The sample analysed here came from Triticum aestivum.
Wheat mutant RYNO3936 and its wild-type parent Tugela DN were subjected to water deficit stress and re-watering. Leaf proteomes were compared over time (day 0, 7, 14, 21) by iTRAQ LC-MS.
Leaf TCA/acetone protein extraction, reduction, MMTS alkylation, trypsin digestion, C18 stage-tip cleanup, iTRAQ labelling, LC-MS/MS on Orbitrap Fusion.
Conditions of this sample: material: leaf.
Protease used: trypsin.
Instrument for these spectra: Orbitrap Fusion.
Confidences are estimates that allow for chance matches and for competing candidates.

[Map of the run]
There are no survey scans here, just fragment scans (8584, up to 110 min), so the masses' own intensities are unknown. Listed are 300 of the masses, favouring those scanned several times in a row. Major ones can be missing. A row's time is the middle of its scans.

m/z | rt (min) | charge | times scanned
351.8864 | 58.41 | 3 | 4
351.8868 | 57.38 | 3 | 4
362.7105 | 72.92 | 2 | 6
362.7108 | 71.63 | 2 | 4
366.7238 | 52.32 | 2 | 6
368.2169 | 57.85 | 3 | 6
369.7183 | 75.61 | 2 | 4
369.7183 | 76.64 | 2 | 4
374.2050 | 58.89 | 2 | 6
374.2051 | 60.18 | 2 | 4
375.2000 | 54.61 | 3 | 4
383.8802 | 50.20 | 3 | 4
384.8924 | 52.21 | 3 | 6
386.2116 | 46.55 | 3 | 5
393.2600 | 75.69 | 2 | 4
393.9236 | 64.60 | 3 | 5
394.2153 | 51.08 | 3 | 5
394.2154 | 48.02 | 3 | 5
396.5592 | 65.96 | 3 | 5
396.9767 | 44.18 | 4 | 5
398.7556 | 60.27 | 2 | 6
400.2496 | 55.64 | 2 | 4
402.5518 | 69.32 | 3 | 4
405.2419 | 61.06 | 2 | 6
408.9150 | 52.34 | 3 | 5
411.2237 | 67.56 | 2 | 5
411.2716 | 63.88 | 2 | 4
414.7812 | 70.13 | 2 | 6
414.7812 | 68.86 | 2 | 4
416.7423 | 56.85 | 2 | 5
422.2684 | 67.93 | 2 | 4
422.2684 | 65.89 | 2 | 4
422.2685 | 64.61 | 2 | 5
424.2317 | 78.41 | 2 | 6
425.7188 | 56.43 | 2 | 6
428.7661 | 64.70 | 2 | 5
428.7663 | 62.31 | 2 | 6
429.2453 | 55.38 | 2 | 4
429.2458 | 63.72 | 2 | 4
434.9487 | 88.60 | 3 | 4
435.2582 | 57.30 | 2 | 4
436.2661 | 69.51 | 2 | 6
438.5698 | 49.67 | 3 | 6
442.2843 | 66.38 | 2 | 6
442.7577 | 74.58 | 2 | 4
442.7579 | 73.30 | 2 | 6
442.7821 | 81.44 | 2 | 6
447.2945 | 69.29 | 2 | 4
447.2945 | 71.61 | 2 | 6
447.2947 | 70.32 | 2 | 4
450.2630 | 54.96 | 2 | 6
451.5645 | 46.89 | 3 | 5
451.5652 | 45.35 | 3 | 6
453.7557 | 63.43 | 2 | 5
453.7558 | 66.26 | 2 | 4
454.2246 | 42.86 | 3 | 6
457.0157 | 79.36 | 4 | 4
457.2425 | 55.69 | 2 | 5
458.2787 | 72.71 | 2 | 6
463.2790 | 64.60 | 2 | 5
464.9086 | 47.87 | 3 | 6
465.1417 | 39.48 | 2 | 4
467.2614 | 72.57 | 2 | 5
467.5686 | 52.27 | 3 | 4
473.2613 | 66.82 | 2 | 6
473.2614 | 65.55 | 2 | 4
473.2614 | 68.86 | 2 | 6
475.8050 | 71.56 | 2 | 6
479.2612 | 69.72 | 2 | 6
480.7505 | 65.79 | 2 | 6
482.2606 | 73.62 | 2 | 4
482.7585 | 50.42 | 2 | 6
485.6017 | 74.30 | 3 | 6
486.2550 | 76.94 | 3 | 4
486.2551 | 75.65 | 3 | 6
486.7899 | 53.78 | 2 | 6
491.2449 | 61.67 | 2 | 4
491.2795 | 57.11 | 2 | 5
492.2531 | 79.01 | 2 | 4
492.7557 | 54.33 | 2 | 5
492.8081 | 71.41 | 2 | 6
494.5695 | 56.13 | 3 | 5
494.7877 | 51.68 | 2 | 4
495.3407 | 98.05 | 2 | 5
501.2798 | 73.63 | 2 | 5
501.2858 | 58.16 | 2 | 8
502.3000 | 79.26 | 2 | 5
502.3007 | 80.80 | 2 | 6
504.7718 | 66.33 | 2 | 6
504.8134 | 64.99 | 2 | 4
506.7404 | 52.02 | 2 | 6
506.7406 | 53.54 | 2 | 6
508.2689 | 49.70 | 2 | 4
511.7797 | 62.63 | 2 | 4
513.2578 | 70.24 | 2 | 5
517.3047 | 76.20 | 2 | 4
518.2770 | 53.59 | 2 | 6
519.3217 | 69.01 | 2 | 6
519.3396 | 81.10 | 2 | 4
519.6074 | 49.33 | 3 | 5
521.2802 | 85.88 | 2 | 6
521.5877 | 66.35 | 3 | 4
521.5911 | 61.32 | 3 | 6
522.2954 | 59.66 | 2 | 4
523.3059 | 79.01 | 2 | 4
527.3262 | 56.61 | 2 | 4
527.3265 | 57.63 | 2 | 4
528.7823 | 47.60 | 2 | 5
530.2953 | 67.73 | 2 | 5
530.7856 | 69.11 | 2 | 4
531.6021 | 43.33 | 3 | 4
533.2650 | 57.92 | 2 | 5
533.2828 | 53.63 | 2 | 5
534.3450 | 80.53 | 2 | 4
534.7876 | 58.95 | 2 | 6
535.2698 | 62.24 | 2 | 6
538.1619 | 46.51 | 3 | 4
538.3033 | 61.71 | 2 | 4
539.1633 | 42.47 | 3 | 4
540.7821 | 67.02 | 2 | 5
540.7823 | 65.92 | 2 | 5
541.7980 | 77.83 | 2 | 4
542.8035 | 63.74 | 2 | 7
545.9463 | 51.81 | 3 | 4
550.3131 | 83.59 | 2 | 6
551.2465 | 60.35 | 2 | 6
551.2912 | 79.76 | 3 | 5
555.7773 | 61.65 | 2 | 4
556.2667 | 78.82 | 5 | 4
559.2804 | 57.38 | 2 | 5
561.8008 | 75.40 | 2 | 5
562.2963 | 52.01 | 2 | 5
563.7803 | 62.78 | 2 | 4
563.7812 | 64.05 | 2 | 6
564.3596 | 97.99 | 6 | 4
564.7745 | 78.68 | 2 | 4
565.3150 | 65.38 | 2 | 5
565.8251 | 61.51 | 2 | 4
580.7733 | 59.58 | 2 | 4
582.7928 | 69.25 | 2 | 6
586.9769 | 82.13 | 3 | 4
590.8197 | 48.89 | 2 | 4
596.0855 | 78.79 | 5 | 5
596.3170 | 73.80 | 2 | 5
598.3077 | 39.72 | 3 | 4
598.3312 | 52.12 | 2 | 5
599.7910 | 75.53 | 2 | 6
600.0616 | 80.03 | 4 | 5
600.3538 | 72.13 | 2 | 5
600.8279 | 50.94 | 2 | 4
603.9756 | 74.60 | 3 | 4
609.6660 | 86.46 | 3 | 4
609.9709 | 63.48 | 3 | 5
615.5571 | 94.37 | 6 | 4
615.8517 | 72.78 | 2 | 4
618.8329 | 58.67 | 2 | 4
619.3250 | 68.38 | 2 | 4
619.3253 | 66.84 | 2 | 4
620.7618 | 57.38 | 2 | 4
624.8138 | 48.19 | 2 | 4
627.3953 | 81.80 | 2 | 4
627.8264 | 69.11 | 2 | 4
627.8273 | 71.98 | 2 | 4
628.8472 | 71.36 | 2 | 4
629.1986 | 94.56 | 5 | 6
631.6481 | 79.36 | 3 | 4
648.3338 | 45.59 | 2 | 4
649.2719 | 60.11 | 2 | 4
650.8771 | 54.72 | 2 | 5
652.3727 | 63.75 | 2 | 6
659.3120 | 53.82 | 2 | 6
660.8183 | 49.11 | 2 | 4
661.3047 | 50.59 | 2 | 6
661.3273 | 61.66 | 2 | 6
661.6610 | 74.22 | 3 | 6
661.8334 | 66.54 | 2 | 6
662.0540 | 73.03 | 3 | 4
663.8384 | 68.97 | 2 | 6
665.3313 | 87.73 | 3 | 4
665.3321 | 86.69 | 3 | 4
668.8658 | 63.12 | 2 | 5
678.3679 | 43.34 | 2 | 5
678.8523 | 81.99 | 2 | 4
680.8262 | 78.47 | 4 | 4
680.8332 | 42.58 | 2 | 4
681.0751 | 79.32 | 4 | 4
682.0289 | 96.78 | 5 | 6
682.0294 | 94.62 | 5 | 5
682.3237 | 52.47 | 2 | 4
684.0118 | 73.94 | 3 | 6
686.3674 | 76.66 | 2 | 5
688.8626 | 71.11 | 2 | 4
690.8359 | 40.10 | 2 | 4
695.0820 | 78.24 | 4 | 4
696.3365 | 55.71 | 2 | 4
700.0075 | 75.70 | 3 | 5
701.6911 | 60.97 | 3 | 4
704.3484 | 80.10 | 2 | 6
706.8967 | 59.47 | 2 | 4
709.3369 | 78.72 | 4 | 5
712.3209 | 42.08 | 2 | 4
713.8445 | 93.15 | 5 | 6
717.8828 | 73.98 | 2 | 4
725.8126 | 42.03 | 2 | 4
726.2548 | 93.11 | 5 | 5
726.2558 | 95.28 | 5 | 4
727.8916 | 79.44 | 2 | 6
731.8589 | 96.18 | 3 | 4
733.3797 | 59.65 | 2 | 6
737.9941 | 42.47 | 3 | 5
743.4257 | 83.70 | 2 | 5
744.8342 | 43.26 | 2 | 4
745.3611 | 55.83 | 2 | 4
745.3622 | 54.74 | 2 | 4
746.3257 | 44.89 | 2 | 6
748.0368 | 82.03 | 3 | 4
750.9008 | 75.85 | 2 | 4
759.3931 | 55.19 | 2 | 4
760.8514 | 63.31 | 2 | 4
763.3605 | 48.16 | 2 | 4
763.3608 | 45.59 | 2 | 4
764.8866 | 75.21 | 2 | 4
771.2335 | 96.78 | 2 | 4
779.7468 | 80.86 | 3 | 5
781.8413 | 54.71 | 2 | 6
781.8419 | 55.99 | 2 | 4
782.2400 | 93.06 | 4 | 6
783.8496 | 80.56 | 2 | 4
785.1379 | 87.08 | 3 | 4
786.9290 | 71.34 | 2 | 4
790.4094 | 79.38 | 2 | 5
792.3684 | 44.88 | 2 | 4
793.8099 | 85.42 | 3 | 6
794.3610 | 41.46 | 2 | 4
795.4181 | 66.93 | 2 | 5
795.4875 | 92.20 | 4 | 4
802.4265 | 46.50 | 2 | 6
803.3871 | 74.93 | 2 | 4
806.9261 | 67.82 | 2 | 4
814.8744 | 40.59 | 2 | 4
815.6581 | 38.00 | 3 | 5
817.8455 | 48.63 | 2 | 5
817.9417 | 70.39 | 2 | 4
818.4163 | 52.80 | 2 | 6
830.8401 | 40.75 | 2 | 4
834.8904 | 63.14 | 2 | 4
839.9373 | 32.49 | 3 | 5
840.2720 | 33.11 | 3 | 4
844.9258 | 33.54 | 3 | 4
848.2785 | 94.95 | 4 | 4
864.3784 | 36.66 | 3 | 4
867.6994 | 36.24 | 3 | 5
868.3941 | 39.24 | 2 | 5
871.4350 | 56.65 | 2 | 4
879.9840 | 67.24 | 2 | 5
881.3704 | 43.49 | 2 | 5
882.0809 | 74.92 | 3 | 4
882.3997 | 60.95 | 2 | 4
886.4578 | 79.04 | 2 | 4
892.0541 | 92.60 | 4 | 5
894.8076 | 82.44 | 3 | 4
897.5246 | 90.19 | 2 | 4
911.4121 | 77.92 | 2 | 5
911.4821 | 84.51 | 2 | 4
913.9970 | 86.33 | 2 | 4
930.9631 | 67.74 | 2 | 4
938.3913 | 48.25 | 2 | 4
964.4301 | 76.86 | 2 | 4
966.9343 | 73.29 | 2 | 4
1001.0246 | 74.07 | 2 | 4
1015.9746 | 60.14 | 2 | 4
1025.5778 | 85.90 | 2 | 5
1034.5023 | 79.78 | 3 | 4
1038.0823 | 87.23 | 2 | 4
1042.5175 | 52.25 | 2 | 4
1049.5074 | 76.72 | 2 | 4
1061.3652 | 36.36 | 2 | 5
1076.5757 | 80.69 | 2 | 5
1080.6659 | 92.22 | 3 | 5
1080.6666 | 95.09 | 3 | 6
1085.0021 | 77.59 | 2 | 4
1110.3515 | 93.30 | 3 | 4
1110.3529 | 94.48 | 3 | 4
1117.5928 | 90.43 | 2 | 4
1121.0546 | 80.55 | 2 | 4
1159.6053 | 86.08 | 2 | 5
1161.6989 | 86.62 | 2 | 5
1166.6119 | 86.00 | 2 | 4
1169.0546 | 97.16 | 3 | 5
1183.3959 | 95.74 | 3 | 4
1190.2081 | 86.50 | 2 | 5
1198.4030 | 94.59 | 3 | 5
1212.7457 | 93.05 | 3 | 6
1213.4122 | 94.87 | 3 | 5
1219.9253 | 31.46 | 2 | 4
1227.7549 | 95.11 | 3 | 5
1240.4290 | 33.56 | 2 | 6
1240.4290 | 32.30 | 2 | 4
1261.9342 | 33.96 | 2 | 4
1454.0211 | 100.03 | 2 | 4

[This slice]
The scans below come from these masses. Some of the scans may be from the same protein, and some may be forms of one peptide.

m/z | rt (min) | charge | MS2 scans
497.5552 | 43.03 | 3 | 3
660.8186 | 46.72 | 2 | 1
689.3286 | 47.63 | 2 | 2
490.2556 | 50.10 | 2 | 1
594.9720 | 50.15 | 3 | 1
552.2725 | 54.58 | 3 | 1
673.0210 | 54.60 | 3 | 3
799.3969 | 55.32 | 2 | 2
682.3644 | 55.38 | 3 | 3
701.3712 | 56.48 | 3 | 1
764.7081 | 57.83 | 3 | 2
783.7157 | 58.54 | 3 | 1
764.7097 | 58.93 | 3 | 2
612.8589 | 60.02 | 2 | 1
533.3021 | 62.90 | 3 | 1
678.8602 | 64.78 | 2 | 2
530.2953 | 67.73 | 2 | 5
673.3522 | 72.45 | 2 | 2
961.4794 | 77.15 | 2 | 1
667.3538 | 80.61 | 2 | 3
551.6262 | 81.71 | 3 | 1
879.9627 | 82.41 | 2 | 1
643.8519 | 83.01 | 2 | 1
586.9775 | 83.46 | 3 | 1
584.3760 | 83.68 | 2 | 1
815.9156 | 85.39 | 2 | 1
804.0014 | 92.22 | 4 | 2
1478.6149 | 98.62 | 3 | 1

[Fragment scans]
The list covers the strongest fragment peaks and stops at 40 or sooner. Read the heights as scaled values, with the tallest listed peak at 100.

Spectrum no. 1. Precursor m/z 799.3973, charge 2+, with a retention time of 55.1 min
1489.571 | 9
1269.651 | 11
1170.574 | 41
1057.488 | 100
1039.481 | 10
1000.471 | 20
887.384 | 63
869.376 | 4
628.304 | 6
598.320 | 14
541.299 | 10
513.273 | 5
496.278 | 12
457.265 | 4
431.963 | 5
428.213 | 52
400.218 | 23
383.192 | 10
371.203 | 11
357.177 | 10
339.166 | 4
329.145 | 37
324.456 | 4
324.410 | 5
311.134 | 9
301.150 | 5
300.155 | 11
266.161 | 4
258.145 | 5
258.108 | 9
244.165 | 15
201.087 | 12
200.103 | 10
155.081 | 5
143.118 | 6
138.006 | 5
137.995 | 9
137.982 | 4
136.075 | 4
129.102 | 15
Leading candidate: AGAEVIGISGDDAASHK
Assignment confidence: near certain
Marked peaks:
- 1057.488: y11+
- 887.384: y9+
- 428.213: b5+
- 1170.574: y12+
- 329.145: b4+
- 400.218: a5+
- 1000.471: y10+
- 129.102: y1-H2O+
- 598.320: b7+
- 201.087: int. AE
- 371.203: y3+
- 300.155: int. AEV
- 1269.651: y13+
- 200.103: b3+
- 1039.481: y11-H2O+
- 357.177: int. GAEV
- 541.299: b6+
- 258.108: int. GAE
- 311.134: b4-H2O+
- 628.304: y6+
- 301.150: a4+
- 258.145: int. GIS
- 513.273: y5+
- 869.376: y9-H2O+
- 266.161: y2-H2O+

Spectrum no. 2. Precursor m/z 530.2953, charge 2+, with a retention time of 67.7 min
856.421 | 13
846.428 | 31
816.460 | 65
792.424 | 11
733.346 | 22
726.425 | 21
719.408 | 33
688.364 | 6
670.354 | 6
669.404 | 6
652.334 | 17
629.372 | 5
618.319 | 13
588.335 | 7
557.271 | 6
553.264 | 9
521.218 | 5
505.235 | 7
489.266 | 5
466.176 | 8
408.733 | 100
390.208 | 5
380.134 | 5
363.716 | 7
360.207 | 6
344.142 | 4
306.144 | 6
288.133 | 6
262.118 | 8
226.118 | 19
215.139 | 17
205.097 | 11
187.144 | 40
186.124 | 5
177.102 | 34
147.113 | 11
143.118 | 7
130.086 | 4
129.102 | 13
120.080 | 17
Leading candidate: GSVPPNFTLK
Assignment confidence: very likely
Marked peaks:
- 408.733: y7++
- 816.460: y7+
- 187.144: int. TL-CO
- 719.408: y6+
- 226.118: b3-H2O+
- 120.080: F immonium
- 215.139: int. TL
- 129.102: y1-H2O+
- 147.113: y1+
- 670.354: int. PPNFTL
- 360.207: y6++
- 557.271: int. PPNFT
- 130.086: y1-NH3+
Probable co-eluting peptide: GFGFVTM[Oxidation]ASK [z=2] - b2+ 205.097, b3+ 262.118, y5+ 553.264, y6+ 652.334, y8+ 856.421

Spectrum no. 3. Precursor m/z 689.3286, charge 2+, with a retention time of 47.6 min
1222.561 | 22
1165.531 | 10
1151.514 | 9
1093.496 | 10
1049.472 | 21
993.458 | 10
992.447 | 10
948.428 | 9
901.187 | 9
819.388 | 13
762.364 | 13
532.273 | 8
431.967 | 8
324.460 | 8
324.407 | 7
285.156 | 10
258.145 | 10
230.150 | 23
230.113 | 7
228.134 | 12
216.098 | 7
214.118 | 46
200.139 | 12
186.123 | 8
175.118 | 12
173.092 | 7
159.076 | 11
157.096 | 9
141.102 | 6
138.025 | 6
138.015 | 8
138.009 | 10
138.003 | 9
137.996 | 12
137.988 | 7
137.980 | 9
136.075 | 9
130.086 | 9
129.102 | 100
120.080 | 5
Leading candidate: [Carbamidomethyl]-VGATTETELEDR
Assignment confidence: toss-up
Alternative assignments: VGATTE[Carbamidomethyl]TELEDR (long shot); VGATTETE[Carbamidomethyl]LEDR (long shot)
Marked peaks (best match):
- 129.102: a1+
- 214.118: b2+
- 762.364: y6+
- 175.118: y1+
- 1093.496: y9+
- 285.156: b3+
- 993.458: y8+ iso1
- 992.447: y8+
- 157.096: b1+
- 532.273: y4+
- 186.123: a2+
- 173.092: int. AT
- 230.113: int. GAT

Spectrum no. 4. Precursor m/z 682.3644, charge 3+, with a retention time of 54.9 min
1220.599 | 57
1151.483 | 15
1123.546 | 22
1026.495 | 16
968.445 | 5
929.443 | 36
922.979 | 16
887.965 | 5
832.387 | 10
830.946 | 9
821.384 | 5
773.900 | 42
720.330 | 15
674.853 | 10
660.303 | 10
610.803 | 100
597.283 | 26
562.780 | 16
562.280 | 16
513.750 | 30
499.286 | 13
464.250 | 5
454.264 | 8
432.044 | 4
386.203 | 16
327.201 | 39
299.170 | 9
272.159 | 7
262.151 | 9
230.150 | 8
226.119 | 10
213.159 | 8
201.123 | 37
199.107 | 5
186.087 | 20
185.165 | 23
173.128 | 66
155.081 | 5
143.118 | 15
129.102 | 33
Leading candidate: TVANLPTKPPPPGQAANESR
Assignment confidence: near certain
Marked peaks:
- 610.803: y12++
- 173.128: a2+
- 1220.599: y12+
- 773.900: y15++
- 327.201: int. PTK
- 201.123: b2+
- 929.443: y9+
- 513.750: y10++
- 1123.546: y11+
- 186.087: int. AN
- 562.780: y11++ iso1
- 922.979: y18++
- 562.280: y11++
- 386.203: b4+
- 1026.495: y10+
- 499.286: b5+
- 674.853: y13++
- 832.387: y8+
- 262.151: y2+
- 299.170: int. ANL
- 230.150: int. TK
- 272.159: b3+
- 155.081: int. PG
- 199.107: int. PT

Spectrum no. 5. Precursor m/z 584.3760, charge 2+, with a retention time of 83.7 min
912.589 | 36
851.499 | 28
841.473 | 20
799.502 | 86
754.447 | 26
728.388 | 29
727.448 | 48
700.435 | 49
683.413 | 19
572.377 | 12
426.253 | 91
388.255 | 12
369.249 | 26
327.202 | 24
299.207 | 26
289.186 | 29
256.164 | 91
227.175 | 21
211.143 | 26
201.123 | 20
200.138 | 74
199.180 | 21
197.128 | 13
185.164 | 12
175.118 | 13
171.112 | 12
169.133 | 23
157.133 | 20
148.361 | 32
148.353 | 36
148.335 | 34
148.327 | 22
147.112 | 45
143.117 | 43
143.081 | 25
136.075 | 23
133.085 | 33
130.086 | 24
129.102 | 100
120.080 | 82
Leading candidate: AALLVQALVAAK
Assignment confidence: near certain
Marked peaks:
- 129.102: y1-H2O+
- 256.164: b3+
- 799.502: y8+
- 200.138: y2-H2O+
- 700.435: y7+
- 147.112: y1+
- 912.589: y9+
- 289.186: y3+
- 369.249: b4+
- 143.081: b2+
- 130.086: y1-NH3+
- 201.123: y2-NH3+
- 683.413: y7-NH3+
- 388.255: y4+
- 572.377: y6+

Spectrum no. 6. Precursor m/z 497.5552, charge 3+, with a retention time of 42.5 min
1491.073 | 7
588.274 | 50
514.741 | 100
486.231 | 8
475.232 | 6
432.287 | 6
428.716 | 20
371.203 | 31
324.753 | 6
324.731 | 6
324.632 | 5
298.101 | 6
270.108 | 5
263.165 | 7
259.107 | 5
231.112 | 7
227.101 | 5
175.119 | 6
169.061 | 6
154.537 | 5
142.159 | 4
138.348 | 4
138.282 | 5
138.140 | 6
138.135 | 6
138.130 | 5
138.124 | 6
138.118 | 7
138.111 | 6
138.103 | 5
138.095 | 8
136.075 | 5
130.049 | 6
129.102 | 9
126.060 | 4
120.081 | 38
Leading candidate: EGEFGDDSERPPR
Assignment confidence: near certain
Marked peaks:
- 514.741: y9++
- 588.274: y10++
- 120.081: F immonium
- 371.203: y6++
- 428.716: y7++
- 486.231: y8++
- 263.165: y4++
- 169.061: b2-H2O+
- 298.101: b3-H2O+
- 175.119: y1+

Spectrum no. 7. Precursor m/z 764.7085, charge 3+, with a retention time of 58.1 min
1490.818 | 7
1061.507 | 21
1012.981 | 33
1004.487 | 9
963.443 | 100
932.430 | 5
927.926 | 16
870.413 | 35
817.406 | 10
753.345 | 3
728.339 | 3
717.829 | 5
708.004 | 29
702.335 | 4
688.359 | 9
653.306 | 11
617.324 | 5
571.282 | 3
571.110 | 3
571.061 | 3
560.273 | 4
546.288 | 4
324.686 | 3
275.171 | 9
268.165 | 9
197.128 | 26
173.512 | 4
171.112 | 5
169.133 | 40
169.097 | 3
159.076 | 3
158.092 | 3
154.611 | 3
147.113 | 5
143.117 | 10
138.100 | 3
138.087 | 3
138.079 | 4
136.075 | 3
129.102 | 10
Leading candidate: VAPVADERPPAADADEAAAAEGAK
Assignment confidence: near certain
Marked peaks:
- 963.443: y20++
- 169.133: int. PV-CO
- 870.413: y18++
- 1012.981: y21++
- 708.004: y22+++
- 197.128: int. PV
- 1061.507: y22++
- 927.926: y19++
- 817.406: y9+
- 143.117: a2+
- 129.102: y1-H2O+
- 268.165: b3+
- 688.359: y8+
- 275.171: y3+
- 617.324: y7+
- 147.113: y1+
- 171.112: b2+
- 932.430: y10+
- 546.288: y6+
- 169.097: int. AP

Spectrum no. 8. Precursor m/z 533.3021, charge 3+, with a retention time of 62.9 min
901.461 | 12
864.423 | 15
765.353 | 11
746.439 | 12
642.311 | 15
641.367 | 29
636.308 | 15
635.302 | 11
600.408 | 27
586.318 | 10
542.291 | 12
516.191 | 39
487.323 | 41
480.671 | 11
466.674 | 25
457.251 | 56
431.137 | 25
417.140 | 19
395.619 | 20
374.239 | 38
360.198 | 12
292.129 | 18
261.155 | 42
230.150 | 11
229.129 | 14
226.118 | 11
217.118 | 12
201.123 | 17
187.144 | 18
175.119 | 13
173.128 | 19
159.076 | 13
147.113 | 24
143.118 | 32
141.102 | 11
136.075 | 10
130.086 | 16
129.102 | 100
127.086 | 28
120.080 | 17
Leading candidate: LKDANVNDQIILNK
Assignment confidence: near certain
Marked peaks:
- 129.102: y1-H2O+
- 261.155: y2+
- 487.323: y4+
- 374.239: y3+
- 641.367: b6+
- 600.408: y5+
- 147.113: y1+
- 130.086: y1-NH3+
- 542.291: b5+

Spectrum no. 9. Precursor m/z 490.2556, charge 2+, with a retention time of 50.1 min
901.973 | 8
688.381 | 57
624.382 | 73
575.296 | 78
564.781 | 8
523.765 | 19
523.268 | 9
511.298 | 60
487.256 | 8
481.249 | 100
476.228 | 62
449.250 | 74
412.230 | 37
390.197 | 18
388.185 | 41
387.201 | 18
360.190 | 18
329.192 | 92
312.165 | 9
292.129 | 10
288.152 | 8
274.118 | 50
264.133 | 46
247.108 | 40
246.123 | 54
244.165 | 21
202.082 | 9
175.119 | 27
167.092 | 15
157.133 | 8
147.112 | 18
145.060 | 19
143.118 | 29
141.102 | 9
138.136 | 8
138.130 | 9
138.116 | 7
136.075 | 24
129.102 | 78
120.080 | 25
Leading candidate: QYIVM[Oxidation]PGR
Assignment confidence: near certain
Marked peaks:
- 481.249: precursor-H2O++
- 329.192: y3+
- 575.296: y5+
- 624.382: y6-CH4SO+
- 476.228: y4+
- 511.298: y5-CH4SO+
- 688.381: y6+
- 274.118: b2-H2O+
- 264.133: a2+
- 388.185: b3-NH3+
- 412.230: y4-CH4SO+
- 175.119: y1+
- 136.075: Y immonium
- 387.201: b3-H2O+
- 292.129: b2+
- 312.165: y3-NH3+
- 487.256: b4-NH3+
- 288.152: y5++

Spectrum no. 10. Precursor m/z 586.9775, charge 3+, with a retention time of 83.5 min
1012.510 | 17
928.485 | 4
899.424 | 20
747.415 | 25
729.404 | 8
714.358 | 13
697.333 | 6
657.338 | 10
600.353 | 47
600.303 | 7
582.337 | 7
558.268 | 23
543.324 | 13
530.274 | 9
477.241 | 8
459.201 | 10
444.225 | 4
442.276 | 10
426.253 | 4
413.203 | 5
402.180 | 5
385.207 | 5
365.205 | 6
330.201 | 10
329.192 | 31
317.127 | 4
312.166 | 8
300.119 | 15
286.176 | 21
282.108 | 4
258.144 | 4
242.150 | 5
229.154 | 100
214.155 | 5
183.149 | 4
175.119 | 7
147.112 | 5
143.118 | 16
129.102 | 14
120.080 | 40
Leading candidate: KEWGVPSDLFGTLPGR
Assignment confidence: near certain
Marked peaks:
- 120.080: F immonium
- 329.192: y3+
- 747.415: y7+
- 899.424: b8+
- 1012.510: b9+
- 300.119: int. PSD
- 543.324: y5+
- 442.276: y4+
- 312.166: y3-NH3+
- 729.404: y7-H2O+
- 582.337: y6-H2O+
- 175.119: y1+
- 365.205: y7-H2O++
- 413.203: int. PSDL
- 258.144: b2+
- 282.108: int. PSD-H2O
- 444.225: b3+

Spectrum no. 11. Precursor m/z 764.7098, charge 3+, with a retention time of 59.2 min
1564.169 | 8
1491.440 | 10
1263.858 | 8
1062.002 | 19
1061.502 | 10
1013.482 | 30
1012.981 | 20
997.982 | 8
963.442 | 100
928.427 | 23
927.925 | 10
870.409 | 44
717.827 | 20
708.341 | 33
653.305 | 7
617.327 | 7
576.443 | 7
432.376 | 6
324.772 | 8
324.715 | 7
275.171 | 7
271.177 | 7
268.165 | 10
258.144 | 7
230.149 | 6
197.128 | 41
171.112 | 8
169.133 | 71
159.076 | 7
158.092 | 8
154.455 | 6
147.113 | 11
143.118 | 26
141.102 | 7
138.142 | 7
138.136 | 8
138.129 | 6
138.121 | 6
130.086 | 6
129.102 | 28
The same precursor as scan 7. Shared peaks include scan 7's y1+, y3+, y7+, y18++, y19++, y20++, y21++ and y22++.
Leading candidate: VAPVADERPPAADADEAAAAEGAK
Assignment confidence: very likely
Marked peaks:
- 963.442: y20++
- 870.409: y18++
- 1013.482: y21++ iso1
- 129.102: y1-H2O+
- 143.118: a2+
- 1012.981: y21++
- 1062.002: y22++ iso1
- 147.113: y1+
- 927.925: y19++
- 1061.502: y22++
- 268.165: b3+
- 171.112: b2+
- 258.144: y3-NH3+
- 617.327: y7+
- 275.171: y3+
- 130.086: y1-NH3+

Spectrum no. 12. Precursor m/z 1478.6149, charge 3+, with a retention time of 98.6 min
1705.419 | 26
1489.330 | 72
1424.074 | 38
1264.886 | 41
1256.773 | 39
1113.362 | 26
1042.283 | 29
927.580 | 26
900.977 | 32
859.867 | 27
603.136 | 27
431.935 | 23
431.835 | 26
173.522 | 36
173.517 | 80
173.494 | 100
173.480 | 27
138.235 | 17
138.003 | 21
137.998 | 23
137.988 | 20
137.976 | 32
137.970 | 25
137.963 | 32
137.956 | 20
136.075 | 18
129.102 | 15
Leading candidate: no reliable match

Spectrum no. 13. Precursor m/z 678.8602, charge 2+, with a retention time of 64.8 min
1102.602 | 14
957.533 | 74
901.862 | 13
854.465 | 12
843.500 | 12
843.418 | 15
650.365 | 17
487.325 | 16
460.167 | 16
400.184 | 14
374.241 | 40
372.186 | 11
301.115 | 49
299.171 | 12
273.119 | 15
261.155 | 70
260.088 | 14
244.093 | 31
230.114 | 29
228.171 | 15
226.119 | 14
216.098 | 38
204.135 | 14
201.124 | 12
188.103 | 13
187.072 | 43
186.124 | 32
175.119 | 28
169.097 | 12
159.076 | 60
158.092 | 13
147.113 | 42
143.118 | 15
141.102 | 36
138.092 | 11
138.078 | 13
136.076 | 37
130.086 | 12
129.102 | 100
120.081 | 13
Compared with scan 8, this peptide measures about 241.18 Da lighter. Shared peaks include scan 8's y1+, y2+, y3+ and y4+. Shifted by that mass: that scan's b5+ to 301.115 (b3+ here), b6+ to 400.184 (b4+ here).
Leading candidate: DANVNDQIILNK
Assignment confidence: near certain
Marked peaks:
- 129.102: y1-H2O+
- 957.533: y8+
- 261.155: y2+
- 159.076: a2+
- 301.115: b3+
- 187.072: b2+
- 147.113: y1+
- 374.241: y3+
- 216.098: int. DQ-CO
- 244.093: int. DQ
- 487.325: y4+
- 273.119: a3+
- 400.184: b4+
- 130.086: y1-NH3+
- 843.500: y7+
- 372.186: a4+

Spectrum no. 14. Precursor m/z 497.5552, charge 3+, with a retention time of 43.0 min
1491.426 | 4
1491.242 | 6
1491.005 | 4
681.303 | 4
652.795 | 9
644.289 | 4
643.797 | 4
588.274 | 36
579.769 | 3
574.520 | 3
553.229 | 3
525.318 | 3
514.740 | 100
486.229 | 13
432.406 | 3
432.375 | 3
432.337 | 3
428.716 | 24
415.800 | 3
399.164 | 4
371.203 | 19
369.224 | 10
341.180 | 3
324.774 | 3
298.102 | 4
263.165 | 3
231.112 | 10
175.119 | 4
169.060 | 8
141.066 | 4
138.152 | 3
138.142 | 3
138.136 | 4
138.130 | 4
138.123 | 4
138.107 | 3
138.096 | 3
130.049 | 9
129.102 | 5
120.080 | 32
Same precursor as scan 6. The peaks in common include scan 6's y1+, y4++, y6++, y7++, y8++, y9++ and y10++.
Leading candidate: EGEFGDDSERPPR
Assignment confidence: near certain
Marked peaks:
- 514.740: y9++
- 588.274: y10++
- 120.080: F immonium
- 428.716: y7++
- 371.203: y6++
- 486.229: y8++
- 369.224: y3+
- 652.795: y11++
- 169.060: b2-H2O+
- 298.102: b3-H2O+
- 681.303: y12++
- 175.119: y1+
- 263.165: y4++

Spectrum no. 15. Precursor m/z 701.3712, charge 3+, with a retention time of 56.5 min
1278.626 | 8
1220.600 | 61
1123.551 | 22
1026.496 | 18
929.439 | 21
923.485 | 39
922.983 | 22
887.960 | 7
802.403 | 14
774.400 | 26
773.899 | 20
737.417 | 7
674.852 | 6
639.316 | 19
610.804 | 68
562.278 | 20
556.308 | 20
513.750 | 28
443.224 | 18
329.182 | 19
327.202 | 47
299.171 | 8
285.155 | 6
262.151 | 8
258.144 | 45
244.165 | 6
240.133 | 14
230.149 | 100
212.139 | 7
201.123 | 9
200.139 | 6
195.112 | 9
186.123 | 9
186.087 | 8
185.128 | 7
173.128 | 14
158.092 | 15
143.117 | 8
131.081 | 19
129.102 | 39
Compared with scan 4, the neutral mass is about 57.02 Da heavier. Shared peaks include that scan's y10++, y11+, y11++, y12+, y12++, y13++, y15++ and y18++. Moved by the same mass: that scan's b2+ to 258.144, b3+ to 329.182, b4+ to 443.224, b5+ to 556.308.
Leading candidate: [Carbamidomethyl]-TVANLPTKPPPPGQAANESR
Assignment confidence: likely
Marked peaks:
- 230.149: a2+
- 610.804: y12++
- 1220.600: y12+
- 327.202: int. PTK
- 258.144: b2+
- 923.485: y18++ iso1
- 513.750: y10++
- 774.400: y15++ iso1
- 922.983: y18++
- 1123.551: y11+
- 929.439: y9+
- 556.308: b5+
- 562.278: y11++
- 773.899: y15++
- 131.081: a1+
- 329.182: b3+
- 443.224: b4+
- 1026.496: y10+
- 158.092: y1-NH3+
- 240.133: b2-H2O+
- 195.112: int. PP
- 299.171: int. ANL
- 262.151: y2+
- 186.087: int. AN
- 285.155: int. VAN
- 674.852: y13++

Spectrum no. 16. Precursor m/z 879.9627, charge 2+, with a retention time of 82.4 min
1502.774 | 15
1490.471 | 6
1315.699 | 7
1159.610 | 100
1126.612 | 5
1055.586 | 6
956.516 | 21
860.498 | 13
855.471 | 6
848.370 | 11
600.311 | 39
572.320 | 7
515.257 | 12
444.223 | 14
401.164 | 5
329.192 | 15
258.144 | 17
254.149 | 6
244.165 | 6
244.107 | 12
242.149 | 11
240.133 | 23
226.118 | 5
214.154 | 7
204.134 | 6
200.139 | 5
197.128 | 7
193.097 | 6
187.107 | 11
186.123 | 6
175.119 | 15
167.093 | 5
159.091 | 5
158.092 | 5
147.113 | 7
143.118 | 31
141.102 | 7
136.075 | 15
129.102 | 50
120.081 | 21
The same neutral mass as scan 10, in a different charge state. Shared peaks include scan 10's b2+, b3+, y1+ and y3+.
Leading candidate: KEWGVPSDLFGTLPGR
Assignment confidence: very likely
Marked peaks:
- 1159.610: y11+
- 600.311: b5+
- 240.133: b2-H2O+
- 120.081: F immonium
- 258.144: b2+
- 175.119: y1+
- 329.192: y3+
- 444.223: b3+
- 860.498: y8+
- 244.107: int. WG
- 1315.699: y13+
- 197.128: int. VP
- 572.320: a5+
- 254.149: int. GVP
- 158.092: y1-NH3+
- 159.091: W immonium

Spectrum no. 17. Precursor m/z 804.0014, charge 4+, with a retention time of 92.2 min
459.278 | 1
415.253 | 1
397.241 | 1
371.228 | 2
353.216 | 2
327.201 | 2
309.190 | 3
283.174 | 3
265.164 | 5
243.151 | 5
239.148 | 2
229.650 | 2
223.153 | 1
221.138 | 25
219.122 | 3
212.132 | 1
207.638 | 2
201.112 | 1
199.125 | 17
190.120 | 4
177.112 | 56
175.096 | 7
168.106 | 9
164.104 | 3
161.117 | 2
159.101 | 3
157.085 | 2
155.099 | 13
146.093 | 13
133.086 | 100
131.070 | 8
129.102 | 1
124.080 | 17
Leading candidate: unidentified

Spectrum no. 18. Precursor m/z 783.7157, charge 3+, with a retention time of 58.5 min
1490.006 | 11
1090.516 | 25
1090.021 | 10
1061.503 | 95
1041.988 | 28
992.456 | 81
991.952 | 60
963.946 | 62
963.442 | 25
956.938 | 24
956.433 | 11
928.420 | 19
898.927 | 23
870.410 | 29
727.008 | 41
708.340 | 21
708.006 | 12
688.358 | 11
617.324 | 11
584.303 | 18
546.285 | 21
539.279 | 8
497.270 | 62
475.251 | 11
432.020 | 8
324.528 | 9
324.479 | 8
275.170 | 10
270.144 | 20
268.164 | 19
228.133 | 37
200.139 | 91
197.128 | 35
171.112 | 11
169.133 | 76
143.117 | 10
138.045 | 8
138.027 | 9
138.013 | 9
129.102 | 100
Leading candidate: VAPVAD[Carbamidomethyl]ERPPAADADEAAAAEGAK
Assignment confidence: long shot
Alternative assignments: VAPVADERPPAADADE[Carbamidomethyl]AAAAEGAK (long shot); [Carbamidomethyl]-VAPVADERPPAADADEAAAAEGAK (long shot); VAPVADERPPAAD[Carbamidomethyl]ADEAAAAEGAK (long shot)
Marked peaks (best match):
- 129.102: y1-H2O+
- 200.139: y2-H2O+
- 992.456: y20++ iso1
- 991.952: y20++
- 727.008: y22+++
- 870.410: y18++
- 1090.516: y22++ iso1
- 546.285: y6+
- 268.164: b3+
- 171.112: b2+
- 617.324: y7+
- 688.358: y8+
- 475.251: y5+
- 956.433: y19++
- 1090.021: y22++
- 143.117: a2+
- 275.170: y3+

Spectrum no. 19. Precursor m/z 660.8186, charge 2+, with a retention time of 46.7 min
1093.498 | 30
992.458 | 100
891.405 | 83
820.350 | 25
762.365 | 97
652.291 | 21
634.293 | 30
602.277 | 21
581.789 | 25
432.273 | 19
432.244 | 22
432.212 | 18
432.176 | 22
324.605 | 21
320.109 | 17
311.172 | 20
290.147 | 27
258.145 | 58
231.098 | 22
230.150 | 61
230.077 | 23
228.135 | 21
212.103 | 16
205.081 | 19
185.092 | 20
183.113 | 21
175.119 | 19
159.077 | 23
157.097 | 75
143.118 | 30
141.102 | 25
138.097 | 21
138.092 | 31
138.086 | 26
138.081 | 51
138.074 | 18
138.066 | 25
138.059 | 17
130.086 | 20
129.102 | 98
Leading candidate: VGATTETELEDR
Assignment confidence: near certain
Marked peaks:
- 992.458: y8+
- 129.102: a2+
- 762.365: y6+
- 891.405: y7+
- 157.097: b2+
- 1093.498: y9+
- 290.147: y2+
- 231.098: int. TE
- 228.135: b3+
- 602.277: y11-H2O++
- 311.172: b4-H2O+
- 175.119: y1+

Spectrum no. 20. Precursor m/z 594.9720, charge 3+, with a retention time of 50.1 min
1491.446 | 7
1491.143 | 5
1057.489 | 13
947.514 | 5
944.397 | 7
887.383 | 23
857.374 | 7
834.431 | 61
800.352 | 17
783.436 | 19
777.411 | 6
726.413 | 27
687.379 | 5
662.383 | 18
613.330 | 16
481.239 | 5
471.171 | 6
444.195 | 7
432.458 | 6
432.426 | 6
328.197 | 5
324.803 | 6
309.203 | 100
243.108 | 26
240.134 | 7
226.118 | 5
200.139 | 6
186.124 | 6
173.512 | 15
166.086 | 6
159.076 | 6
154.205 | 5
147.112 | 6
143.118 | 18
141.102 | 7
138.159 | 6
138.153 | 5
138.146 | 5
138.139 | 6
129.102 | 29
Leading candidate: KAGAE[Carbamidomethyl]VIGISGDDAASHK
Assignment confidence: long shot
Marked peaks:
- 129.102: y1-H2O+
- 726.413: b7+
- 887.383: y9+
- 783.436: b8+
- 800.352: y8+
- 613.330: b6+
- 1057.489: y11+
- 240.134: b3-NH3+
- 444.195: y9++
- 147.112: y1+
- 200.139: b2+
- 328.197: b4+

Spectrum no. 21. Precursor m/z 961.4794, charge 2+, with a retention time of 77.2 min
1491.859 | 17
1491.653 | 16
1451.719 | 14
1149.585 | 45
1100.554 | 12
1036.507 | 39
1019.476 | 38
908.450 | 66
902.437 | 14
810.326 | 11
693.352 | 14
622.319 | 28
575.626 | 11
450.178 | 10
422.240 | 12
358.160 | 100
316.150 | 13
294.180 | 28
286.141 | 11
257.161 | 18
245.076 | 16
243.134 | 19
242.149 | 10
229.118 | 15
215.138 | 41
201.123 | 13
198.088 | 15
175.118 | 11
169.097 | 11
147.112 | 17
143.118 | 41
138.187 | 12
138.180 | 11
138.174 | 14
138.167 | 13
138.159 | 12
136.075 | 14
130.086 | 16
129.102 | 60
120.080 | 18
Leading candidate: IEDLSSQLQSQAAEQFK
Assignment confidence: near certain
Marked peaks:
- 358.160: b3+
- 908.450: y8+
- 129.102: y1-H2O+
- 1149.585: y10+
- 215.138: a2+
- 1036.507: y9+
- 1019.476: y9-NH3+
- 622.319: y5+
- 294.180: y2+
- 243.134: b2+
- 120.080: F immonium
- 147.112: y1+
- 245.076: int. ED
- 130.086: y1-NH3+
- 229.118: int. DL
- 1451.719: y13+
- 693.352: y6+
- 316.150: int. DLS
- 201.123: int. LS
- 422.240: y3+
- 242.149: int. QL

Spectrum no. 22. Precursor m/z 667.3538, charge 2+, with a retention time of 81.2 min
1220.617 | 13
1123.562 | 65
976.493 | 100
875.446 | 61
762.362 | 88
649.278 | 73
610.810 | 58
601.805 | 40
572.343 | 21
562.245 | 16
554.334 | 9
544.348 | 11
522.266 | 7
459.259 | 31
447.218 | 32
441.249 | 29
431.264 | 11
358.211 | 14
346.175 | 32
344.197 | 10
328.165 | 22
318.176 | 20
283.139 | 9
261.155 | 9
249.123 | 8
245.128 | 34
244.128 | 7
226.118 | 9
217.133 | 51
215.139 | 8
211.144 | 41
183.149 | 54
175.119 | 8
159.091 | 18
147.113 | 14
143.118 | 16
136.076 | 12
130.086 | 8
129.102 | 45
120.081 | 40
Leading candidate: LPFTLLSDEGNK
Assignment confidence: near certain
Marked peaks:
- 976.493: y9+
- 762.362: y7+
- 649.278: y6+
- 1123.562: y10+
- 875.446: y8+
- 610.810: y11++
- 183.149: a2+
- 217.133: int. PF-CO
- 129.102: y1-H2O+
- 211.144: b2+
- 120.081: F immonium
- 601.805: y11-H2O++
- 245.128: int. PF
- 346.175: int. PFT
- 447.218: y4+
- 459.259: b4+
- 441.249: b4-H2O+
- 328.165: int. PFT-H2O
- 572.343: b5+
- 318.176: y3+
- 562.245: y5+
- 147.113: y1+
- 358.211: b3+
- 1220.617: y11+
- 544.348: a5+
- 431.264: a4+
- 261.155: y2+
- 554.334: b5-H2O+
- 215.139: int. TL
- 249.123: int. FT
- 130.086: y1-NH3+
- 244.128: y2-NH3+

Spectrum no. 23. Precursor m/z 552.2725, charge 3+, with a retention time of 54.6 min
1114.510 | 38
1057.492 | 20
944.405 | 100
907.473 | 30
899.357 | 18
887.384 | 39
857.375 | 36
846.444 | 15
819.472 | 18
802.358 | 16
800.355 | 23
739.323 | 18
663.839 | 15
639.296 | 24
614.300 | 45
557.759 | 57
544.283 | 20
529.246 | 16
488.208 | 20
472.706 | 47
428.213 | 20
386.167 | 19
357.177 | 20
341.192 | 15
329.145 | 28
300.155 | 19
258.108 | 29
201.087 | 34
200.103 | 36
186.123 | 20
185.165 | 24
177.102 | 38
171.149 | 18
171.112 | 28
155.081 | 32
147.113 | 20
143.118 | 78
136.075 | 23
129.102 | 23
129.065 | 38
Against scan 1, this peptide measures about 57.02 Da heavier. Recurring here: scan 1's b3+, b4+ and b5+. Moved by the same mass: that scan's y9+ to 944.405, y10+ to 1057.492, y11+ to 1114.510.
Leading candidate: AGAEVIGISGDDAASH[Carbamidomethyl]K
Assignment confidence: very likely
Marked peaks:
- 944.405: y9+
- 143.118: int. IG-CO
- 557.759: y11++
- 472.706: y9++
- 614.300: y12++
- 1114.510: y11+
- 129.065: b2+
- 200.103: b3+
- 857.375: y8+
- 201.087: int. AE
- 258.108: int. GAE
- 171.112: int. IG
- 329.145: b4+
- 129.102: y1-H2O+
- 800.355: y7+
- 147.113: y1+
- 1057.492: y10+
- 428.213: b5+
- 357.177: int. GAEV
- 300.155: int. AEV
- 529.246: y10++
- 663.839: y13++
- 341.192: y2+

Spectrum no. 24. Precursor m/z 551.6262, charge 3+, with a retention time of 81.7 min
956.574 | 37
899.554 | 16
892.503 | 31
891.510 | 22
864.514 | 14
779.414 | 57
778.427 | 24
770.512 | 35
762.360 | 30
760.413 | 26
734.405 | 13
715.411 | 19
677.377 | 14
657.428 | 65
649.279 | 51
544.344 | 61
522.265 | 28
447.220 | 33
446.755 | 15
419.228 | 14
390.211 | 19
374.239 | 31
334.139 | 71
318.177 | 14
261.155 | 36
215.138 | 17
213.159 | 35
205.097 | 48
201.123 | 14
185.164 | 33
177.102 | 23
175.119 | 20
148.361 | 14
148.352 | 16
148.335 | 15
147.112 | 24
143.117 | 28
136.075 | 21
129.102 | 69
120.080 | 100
Against scan 22, this peptide measures about 319.16 Da heavier. Recurring here: that scan's y1+, y2+, y3+, y4+, y6+ and y7+. Shifted by that mass: scan 22's b3+ to 677.377 (b5+ here), b4+ to 778.427 (b6+ here), b5+ to 891.510 (b7+ here).
Leading candidate: YRLPFTLLSDEGNK
Assignment confidence: near certain
Marked peaks:
- 120.080: F immonium
- 129.102: y1-H2O+
- 649.279: y6+
- 261.155: y2+
- 447.220: y4+
- 762.360: y7+
- 760.413: b6-H2O+
- 778.427: b6+
- 147.112: y1+
- 891.510: b7+
- 136.075: Y immonium
- 677.377: b5+
- 318.177: y3+
Probable co-eluting peptide: FGEIIGILNK [z=2] - b2+ 205.097, b3+ 334.139, y3+ 374.239, y5+ 544.344, y6+ 657.428, y7+ 770.512, y8+ 899.554, y9+ 956.574

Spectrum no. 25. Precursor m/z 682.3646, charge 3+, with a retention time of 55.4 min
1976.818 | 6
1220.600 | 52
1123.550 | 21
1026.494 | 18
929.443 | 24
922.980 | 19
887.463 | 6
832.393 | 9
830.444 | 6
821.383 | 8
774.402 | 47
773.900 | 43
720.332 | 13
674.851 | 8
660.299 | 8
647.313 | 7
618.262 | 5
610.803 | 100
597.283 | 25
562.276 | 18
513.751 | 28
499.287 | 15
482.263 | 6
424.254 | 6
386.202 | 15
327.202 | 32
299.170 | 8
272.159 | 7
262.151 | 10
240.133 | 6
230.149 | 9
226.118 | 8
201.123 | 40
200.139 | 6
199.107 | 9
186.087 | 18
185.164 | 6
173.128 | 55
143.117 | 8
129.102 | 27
The same precursor as scan 4. Shared peaks include that scan's y10++, y11+, y11++, y12+, y12++, y13++, y15++ and y18++.
Leading candidate: TVANLPTKPPPPGQAANESR
Assignment confidence: near certain
Marked peaks:
- 610.803: y12++
- 173.128: a2+
- 1220.600: y12+
- 774.402: y15++ iso1
- 773.900: y15++
- 201.123: b2+
- 327.202: int. PTK
- 513.751: y10++
- 929.443: y9+
- 1123.550: y11+
- 922.980: y18++
- 186.087: int. AN
- 1026.494: y10+
- 562.276: y11++
- 386.202: b4+
- 499.287: b5+
- 262.151: y2+
- 832.393: y8+
- 199.107: int. PT
- 230.149: int. TK
- 299.170: int. ANL
- 674.851: y13++
- 647.313: y6+
- 272.159: b3+
- 424.254: int. PTKP
- 830.444: y16++
- 887.463: y17++
- 482.263: b5-NH3+

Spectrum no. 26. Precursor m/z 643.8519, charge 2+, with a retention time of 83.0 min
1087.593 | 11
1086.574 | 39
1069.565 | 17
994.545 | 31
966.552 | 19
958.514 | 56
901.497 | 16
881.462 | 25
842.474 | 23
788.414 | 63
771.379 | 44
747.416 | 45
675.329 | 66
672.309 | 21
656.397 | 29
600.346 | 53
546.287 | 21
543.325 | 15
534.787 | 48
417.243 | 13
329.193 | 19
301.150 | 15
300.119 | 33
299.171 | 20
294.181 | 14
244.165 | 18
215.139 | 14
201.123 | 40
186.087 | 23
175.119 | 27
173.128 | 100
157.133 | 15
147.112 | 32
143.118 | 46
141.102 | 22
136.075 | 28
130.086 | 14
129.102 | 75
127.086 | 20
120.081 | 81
Leading candidate: TVQGLIEELER
Assignment confidence: near certain
Marked peaks:
- 173.128: a2+
- 675.329: y5+
- 788.414: y6+
- 958.514: y8+
- 534.787: y9-H2O++
- 201.123: b2+
- 1086.574: y9+
- 175.119: y1+
- 186.087: int. QG
- 546.287: y4+
- 299.171: int. QGL
- 901.497: y7+
- 417.243: y3+

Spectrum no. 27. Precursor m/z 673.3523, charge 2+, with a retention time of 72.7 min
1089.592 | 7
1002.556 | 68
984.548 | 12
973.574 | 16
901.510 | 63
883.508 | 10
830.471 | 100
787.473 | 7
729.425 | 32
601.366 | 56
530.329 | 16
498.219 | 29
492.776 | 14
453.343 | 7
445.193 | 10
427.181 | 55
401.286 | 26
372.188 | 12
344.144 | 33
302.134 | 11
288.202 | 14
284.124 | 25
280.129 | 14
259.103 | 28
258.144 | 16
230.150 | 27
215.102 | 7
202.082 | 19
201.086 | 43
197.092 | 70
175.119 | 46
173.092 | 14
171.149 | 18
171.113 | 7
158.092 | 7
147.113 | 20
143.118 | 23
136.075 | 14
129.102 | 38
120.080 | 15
Leading candidate: [Acetyl]-TAETATQAELLR
Assignment confidence: near certain
Marked peaks:
- 830.471: y7+
- 197.092: b2-H2O+
- 1002.556: y9+
- 901.510: y8+
- 601.366: y5+
- 427.181: b4-H2O+
- 175.119: y1+
- 201.086: int. AE
- 344.144: b3+
- 729.425: y6+
- 498.219: b5-H2O+
- 401.286: y3+
- 284.124: int. AET-H2O
- 530.329: y4+
- 288.202: y2+
- 492.776: y9-H2O++
- 173.092: int. TA
- 984.548: y9-H2O+
- 372.188: int. ATQA
- 302.134: int. AET
- 445.193: b4+
- 158.092: y1-NH3+
- 215.102: b2+

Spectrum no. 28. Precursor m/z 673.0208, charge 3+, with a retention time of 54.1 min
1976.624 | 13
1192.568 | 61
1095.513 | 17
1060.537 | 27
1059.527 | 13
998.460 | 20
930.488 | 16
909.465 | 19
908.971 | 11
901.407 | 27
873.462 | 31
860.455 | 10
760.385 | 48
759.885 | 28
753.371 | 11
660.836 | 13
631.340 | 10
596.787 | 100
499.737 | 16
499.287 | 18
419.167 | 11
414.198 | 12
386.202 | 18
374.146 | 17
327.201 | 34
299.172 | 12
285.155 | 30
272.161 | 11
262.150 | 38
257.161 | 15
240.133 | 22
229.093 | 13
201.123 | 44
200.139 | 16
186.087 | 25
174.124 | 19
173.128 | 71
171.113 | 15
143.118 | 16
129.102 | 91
Leading candidate: TVANLPTKPPPPGQAGNDSR
Assignment confidence: near certain
Marked peaks:
- 596.787: y12++
- 173.128: a2+
- 1192.568: y12+
- 760.385: y15++ iso1
- 201.123: b2+
- 262.150: y2+
- 327.201: int. PTK
- 285.155: int. VAN
- 759.885: y15++
- 901.407: y9+
- 186.087: int. AN
- 998.460: y10+
- 909.465: y18++ iso1
- 499.287: b5+
- 386.202: b4+
- 1095.513: y11+
- 499.737: y10++
- 143.118: int. VA-CO
- 171.113: int. VA
- 660.836: y13++
- 299.172: int. ANL
- 908.971: y18++
- 272.161: b3+

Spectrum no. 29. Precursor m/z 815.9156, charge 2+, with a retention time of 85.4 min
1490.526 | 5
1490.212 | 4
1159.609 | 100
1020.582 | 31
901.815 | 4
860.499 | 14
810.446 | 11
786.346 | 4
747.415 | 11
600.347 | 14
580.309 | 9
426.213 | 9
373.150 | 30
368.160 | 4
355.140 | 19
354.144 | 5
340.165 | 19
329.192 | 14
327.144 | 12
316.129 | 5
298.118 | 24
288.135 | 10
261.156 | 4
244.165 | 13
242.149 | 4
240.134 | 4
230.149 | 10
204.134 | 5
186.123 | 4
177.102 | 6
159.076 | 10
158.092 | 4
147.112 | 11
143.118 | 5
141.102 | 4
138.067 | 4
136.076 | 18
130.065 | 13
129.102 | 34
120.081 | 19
Against scan 10, the neutral mass is about 128.09 Da lighter. The peaks in common include that scan's y3+ and y7+. Moved by the same mass: scan 10's b3+ to 316.129 (b2+ here).
Leading candidate: EWGVPSDLFGTLPGR
Assignment confidence: near certain
Marked peaks:
- 1159.609: y11+
- 373.150: b3+
- 298.118: b2-H2O+
- 355.140: b3-H2O+
- 120.081: F immonium
- 600.347: y6+
- 329.192: y3+
- 860.499: y8+
- 747.415: y7+
- 159.076: int. GT
- 288.135: a2+
- 580.309: y11++
- 316.129: b2+
- 158.092: y1-NH3+

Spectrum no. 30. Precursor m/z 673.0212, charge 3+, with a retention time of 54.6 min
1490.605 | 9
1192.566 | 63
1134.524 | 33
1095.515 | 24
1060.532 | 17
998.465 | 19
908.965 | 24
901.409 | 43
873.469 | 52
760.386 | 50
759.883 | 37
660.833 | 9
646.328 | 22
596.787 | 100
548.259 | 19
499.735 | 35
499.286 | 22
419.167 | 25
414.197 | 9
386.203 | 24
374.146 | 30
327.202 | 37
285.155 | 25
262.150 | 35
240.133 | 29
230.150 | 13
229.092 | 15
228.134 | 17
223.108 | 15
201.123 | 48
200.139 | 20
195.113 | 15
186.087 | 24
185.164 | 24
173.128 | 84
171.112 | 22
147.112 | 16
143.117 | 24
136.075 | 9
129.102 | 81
Same precursor as scan 28. The peaks in common include scan 28's y10+, y10++, y11+, y12+, y12++, y13++, y15++ and y18++.
Leading candidate: TVANLPTKPPPPGQAGNDSR
Assignment confidence: very likely
Marked peaks:
- 596.787: y12++
- 173.128: a2+
- 1192.566: y12+
- 760.386: y15++ iso1
- 201.123: b2+
- 901.409: y9+
- 327.202: int. PTK
- 759.883: y15++
- 499.735: y10++
- 262.150: y2+
- 285.155: int. VAN
- 908.965: y18++
- 1095.515: y11+
- 186.087: int. AN
- 143.117: int. VA-CO
- 386.203: b4+
- 171.112: int. VA
- 499.286: b5+
- 200.139: int. NL-CO
- 998.465: y10+
- 548.259: y11++
- 228.134: int. NL
- 195.113: int. PP
- 230.150: int. TK
- 660.833: y13++

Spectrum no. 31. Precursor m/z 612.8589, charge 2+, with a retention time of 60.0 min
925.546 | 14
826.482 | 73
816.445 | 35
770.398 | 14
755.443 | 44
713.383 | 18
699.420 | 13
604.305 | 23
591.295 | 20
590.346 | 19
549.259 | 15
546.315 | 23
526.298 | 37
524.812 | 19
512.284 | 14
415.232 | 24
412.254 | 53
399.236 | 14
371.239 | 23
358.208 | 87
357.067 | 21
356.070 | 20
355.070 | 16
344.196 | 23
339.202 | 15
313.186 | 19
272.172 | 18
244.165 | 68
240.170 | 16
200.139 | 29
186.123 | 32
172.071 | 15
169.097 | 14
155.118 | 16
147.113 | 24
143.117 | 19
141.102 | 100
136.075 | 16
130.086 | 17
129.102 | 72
Leading candidate: unassigned

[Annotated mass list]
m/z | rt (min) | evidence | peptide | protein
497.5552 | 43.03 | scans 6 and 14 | EGEFGDDSERPPR | Hyaluronan/mRNA-binding protein domain-containing protein (A0A3B5ZZA0)
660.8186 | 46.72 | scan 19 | VGATTETELEDR | RuBisCO large subunit-binding protein subunit alpha, chloroplastic (P08823)
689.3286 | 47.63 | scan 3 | [Carbamidomethyl]-VGATTETELEDR (site uncertain) | RuBisCO large subunit-binding protein subunit alpha, chloroplastic (P08823)
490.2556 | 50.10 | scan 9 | QYIVM[Oxidation]PGR | 50S ribosomal protein L21, chloroplastic (A0A3B6NN89)
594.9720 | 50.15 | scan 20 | KAGAE[Carbamidomethyl]VIGISGDDAASHK (only a guess) | PRX1, if the peptide is right
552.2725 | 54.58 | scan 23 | AGAEVIGISGDDAASH[Carbamidomethyl]K | PRX1
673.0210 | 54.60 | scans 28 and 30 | TVANLPTKPPPPGQAGNDSR | a variant or close relative of Hyaluronan/mRNA-binding protein domain-containing protein (A0A3B5ZZA0)
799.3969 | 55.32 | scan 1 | AGAEVIGISGDDAASHK | PRX1
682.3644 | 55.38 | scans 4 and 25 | TVANLPTKPPPPGQAANESR | Hyaluronan/mRNA-binding protein domain-containing protein (A0A3B5ZZA0)
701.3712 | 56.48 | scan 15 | [Carbamidomethyl]-TVANLPTKPPPPGQAANESR (uncertain) | Hyaluronan/mRNA-binding protein domain-containing protein (A0A3B5ZZA0), if the peptide is right
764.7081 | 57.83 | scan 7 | VAPVADERPPAADADEAAAAEGAK | AIG1-type G domain-containing protein (A0A9R1IV31)
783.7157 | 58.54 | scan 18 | VAPVAD[Carbamidomethyl]ERPPAADADEAAAAEGAK (only a guess) | AIG1-type G domain-containing protein (A0A9R1IV31), if the peptide is right
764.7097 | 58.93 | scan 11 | VAPVADERPPAADADEAAAAEGAK | AIG1-type G domain-containing protein (A0A9R1IV31)
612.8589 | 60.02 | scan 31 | no label | -
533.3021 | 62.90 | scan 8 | LKDANVNDQIILNK | 50S ribosomal protein L21, chloroplastic (A0A3B6NN89)
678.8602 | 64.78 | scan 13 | DANVNDQIILNK | 50S ribosomal protein L21, chloroplastic (A0A3B6NN89)
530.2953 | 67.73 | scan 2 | GSVPPNFTLK | PRX1
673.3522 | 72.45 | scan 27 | [Acetyl]-TAETATQAELLR | NAC-A/B domain-containing protein (A0A3B5ZWX4)
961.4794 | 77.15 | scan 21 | IEDLSSQLQSQAAEQFK | NAC-A/B domain-containing protein (A0A3B5ZWX4)
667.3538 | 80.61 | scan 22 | LPFTLLSDEGNK | PRX1
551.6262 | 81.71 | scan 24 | YRLPFTLLSDEGNK | PRX1
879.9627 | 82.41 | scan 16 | KEWGVPSDLFGTLPGR | PRX1
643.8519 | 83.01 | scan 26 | TVQGLIEELER | RuBisCO large subunit-binding protein subunit alpha, chloroplastic (P08823)
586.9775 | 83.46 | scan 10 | KEWGVPSDLFGTLPGR | PRX1
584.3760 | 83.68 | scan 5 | AALLVQALVAAK | AIG1-type G domain-containing protein (A0A9R1IV31)
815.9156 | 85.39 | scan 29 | EWGVPSDLFGTLPGR | PRX1
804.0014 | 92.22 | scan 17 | no label | -
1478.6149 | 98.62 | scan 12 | no label | -

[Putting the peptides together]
- Scans 1, 2, 10, 16, 22, 23, 24 and 29: 6 peptides of Peroxiredoxin Q, chloroplastic (PRX1, Q5S1S6). These scans cover residues 73-82, 129-145, 151-164 and 167-182 of its 217 residues. Scan 20 may belong here too.
- Scans 3, 19 and 26: 2 peptides of RuBisCO large subunit-binding protein subunit alpha, chloroplastic (P08823). These scans cover residues 123-133 and 381-392 of its 543 residues.
- Scans 4, 6, 14, 25, 28 and 30: 3 peptides of Hyaluronan/mRNA-binding protein domain-containing protein (A0A3B5ZZA0) or of its close relatives. Scan 15 may belong here too.
- Scans 5, 7 and 11: 2 peptides of AIG1-type G domain-containing protein (CFC21_010696, A0A9R1IV31). These scans cover residues 8-31 and 119-130 of its 1425 residues. Scan 18 may belong here too.
- Scans 8, 9 and 13: 3 peptides of 50S ribosomal protein L21, chloroplastic (LOC123127406, A0A3B6NN89). These scans cover residues 95-102 and 109-122 of its 202 residues.
- Scans 21 and 27: 2 peptides of NAC-A/B domain-containing protein (LOC123181816, A0A3B5ZWX4). These scans cover residues 2-13 and 121-137 of its 205 residues.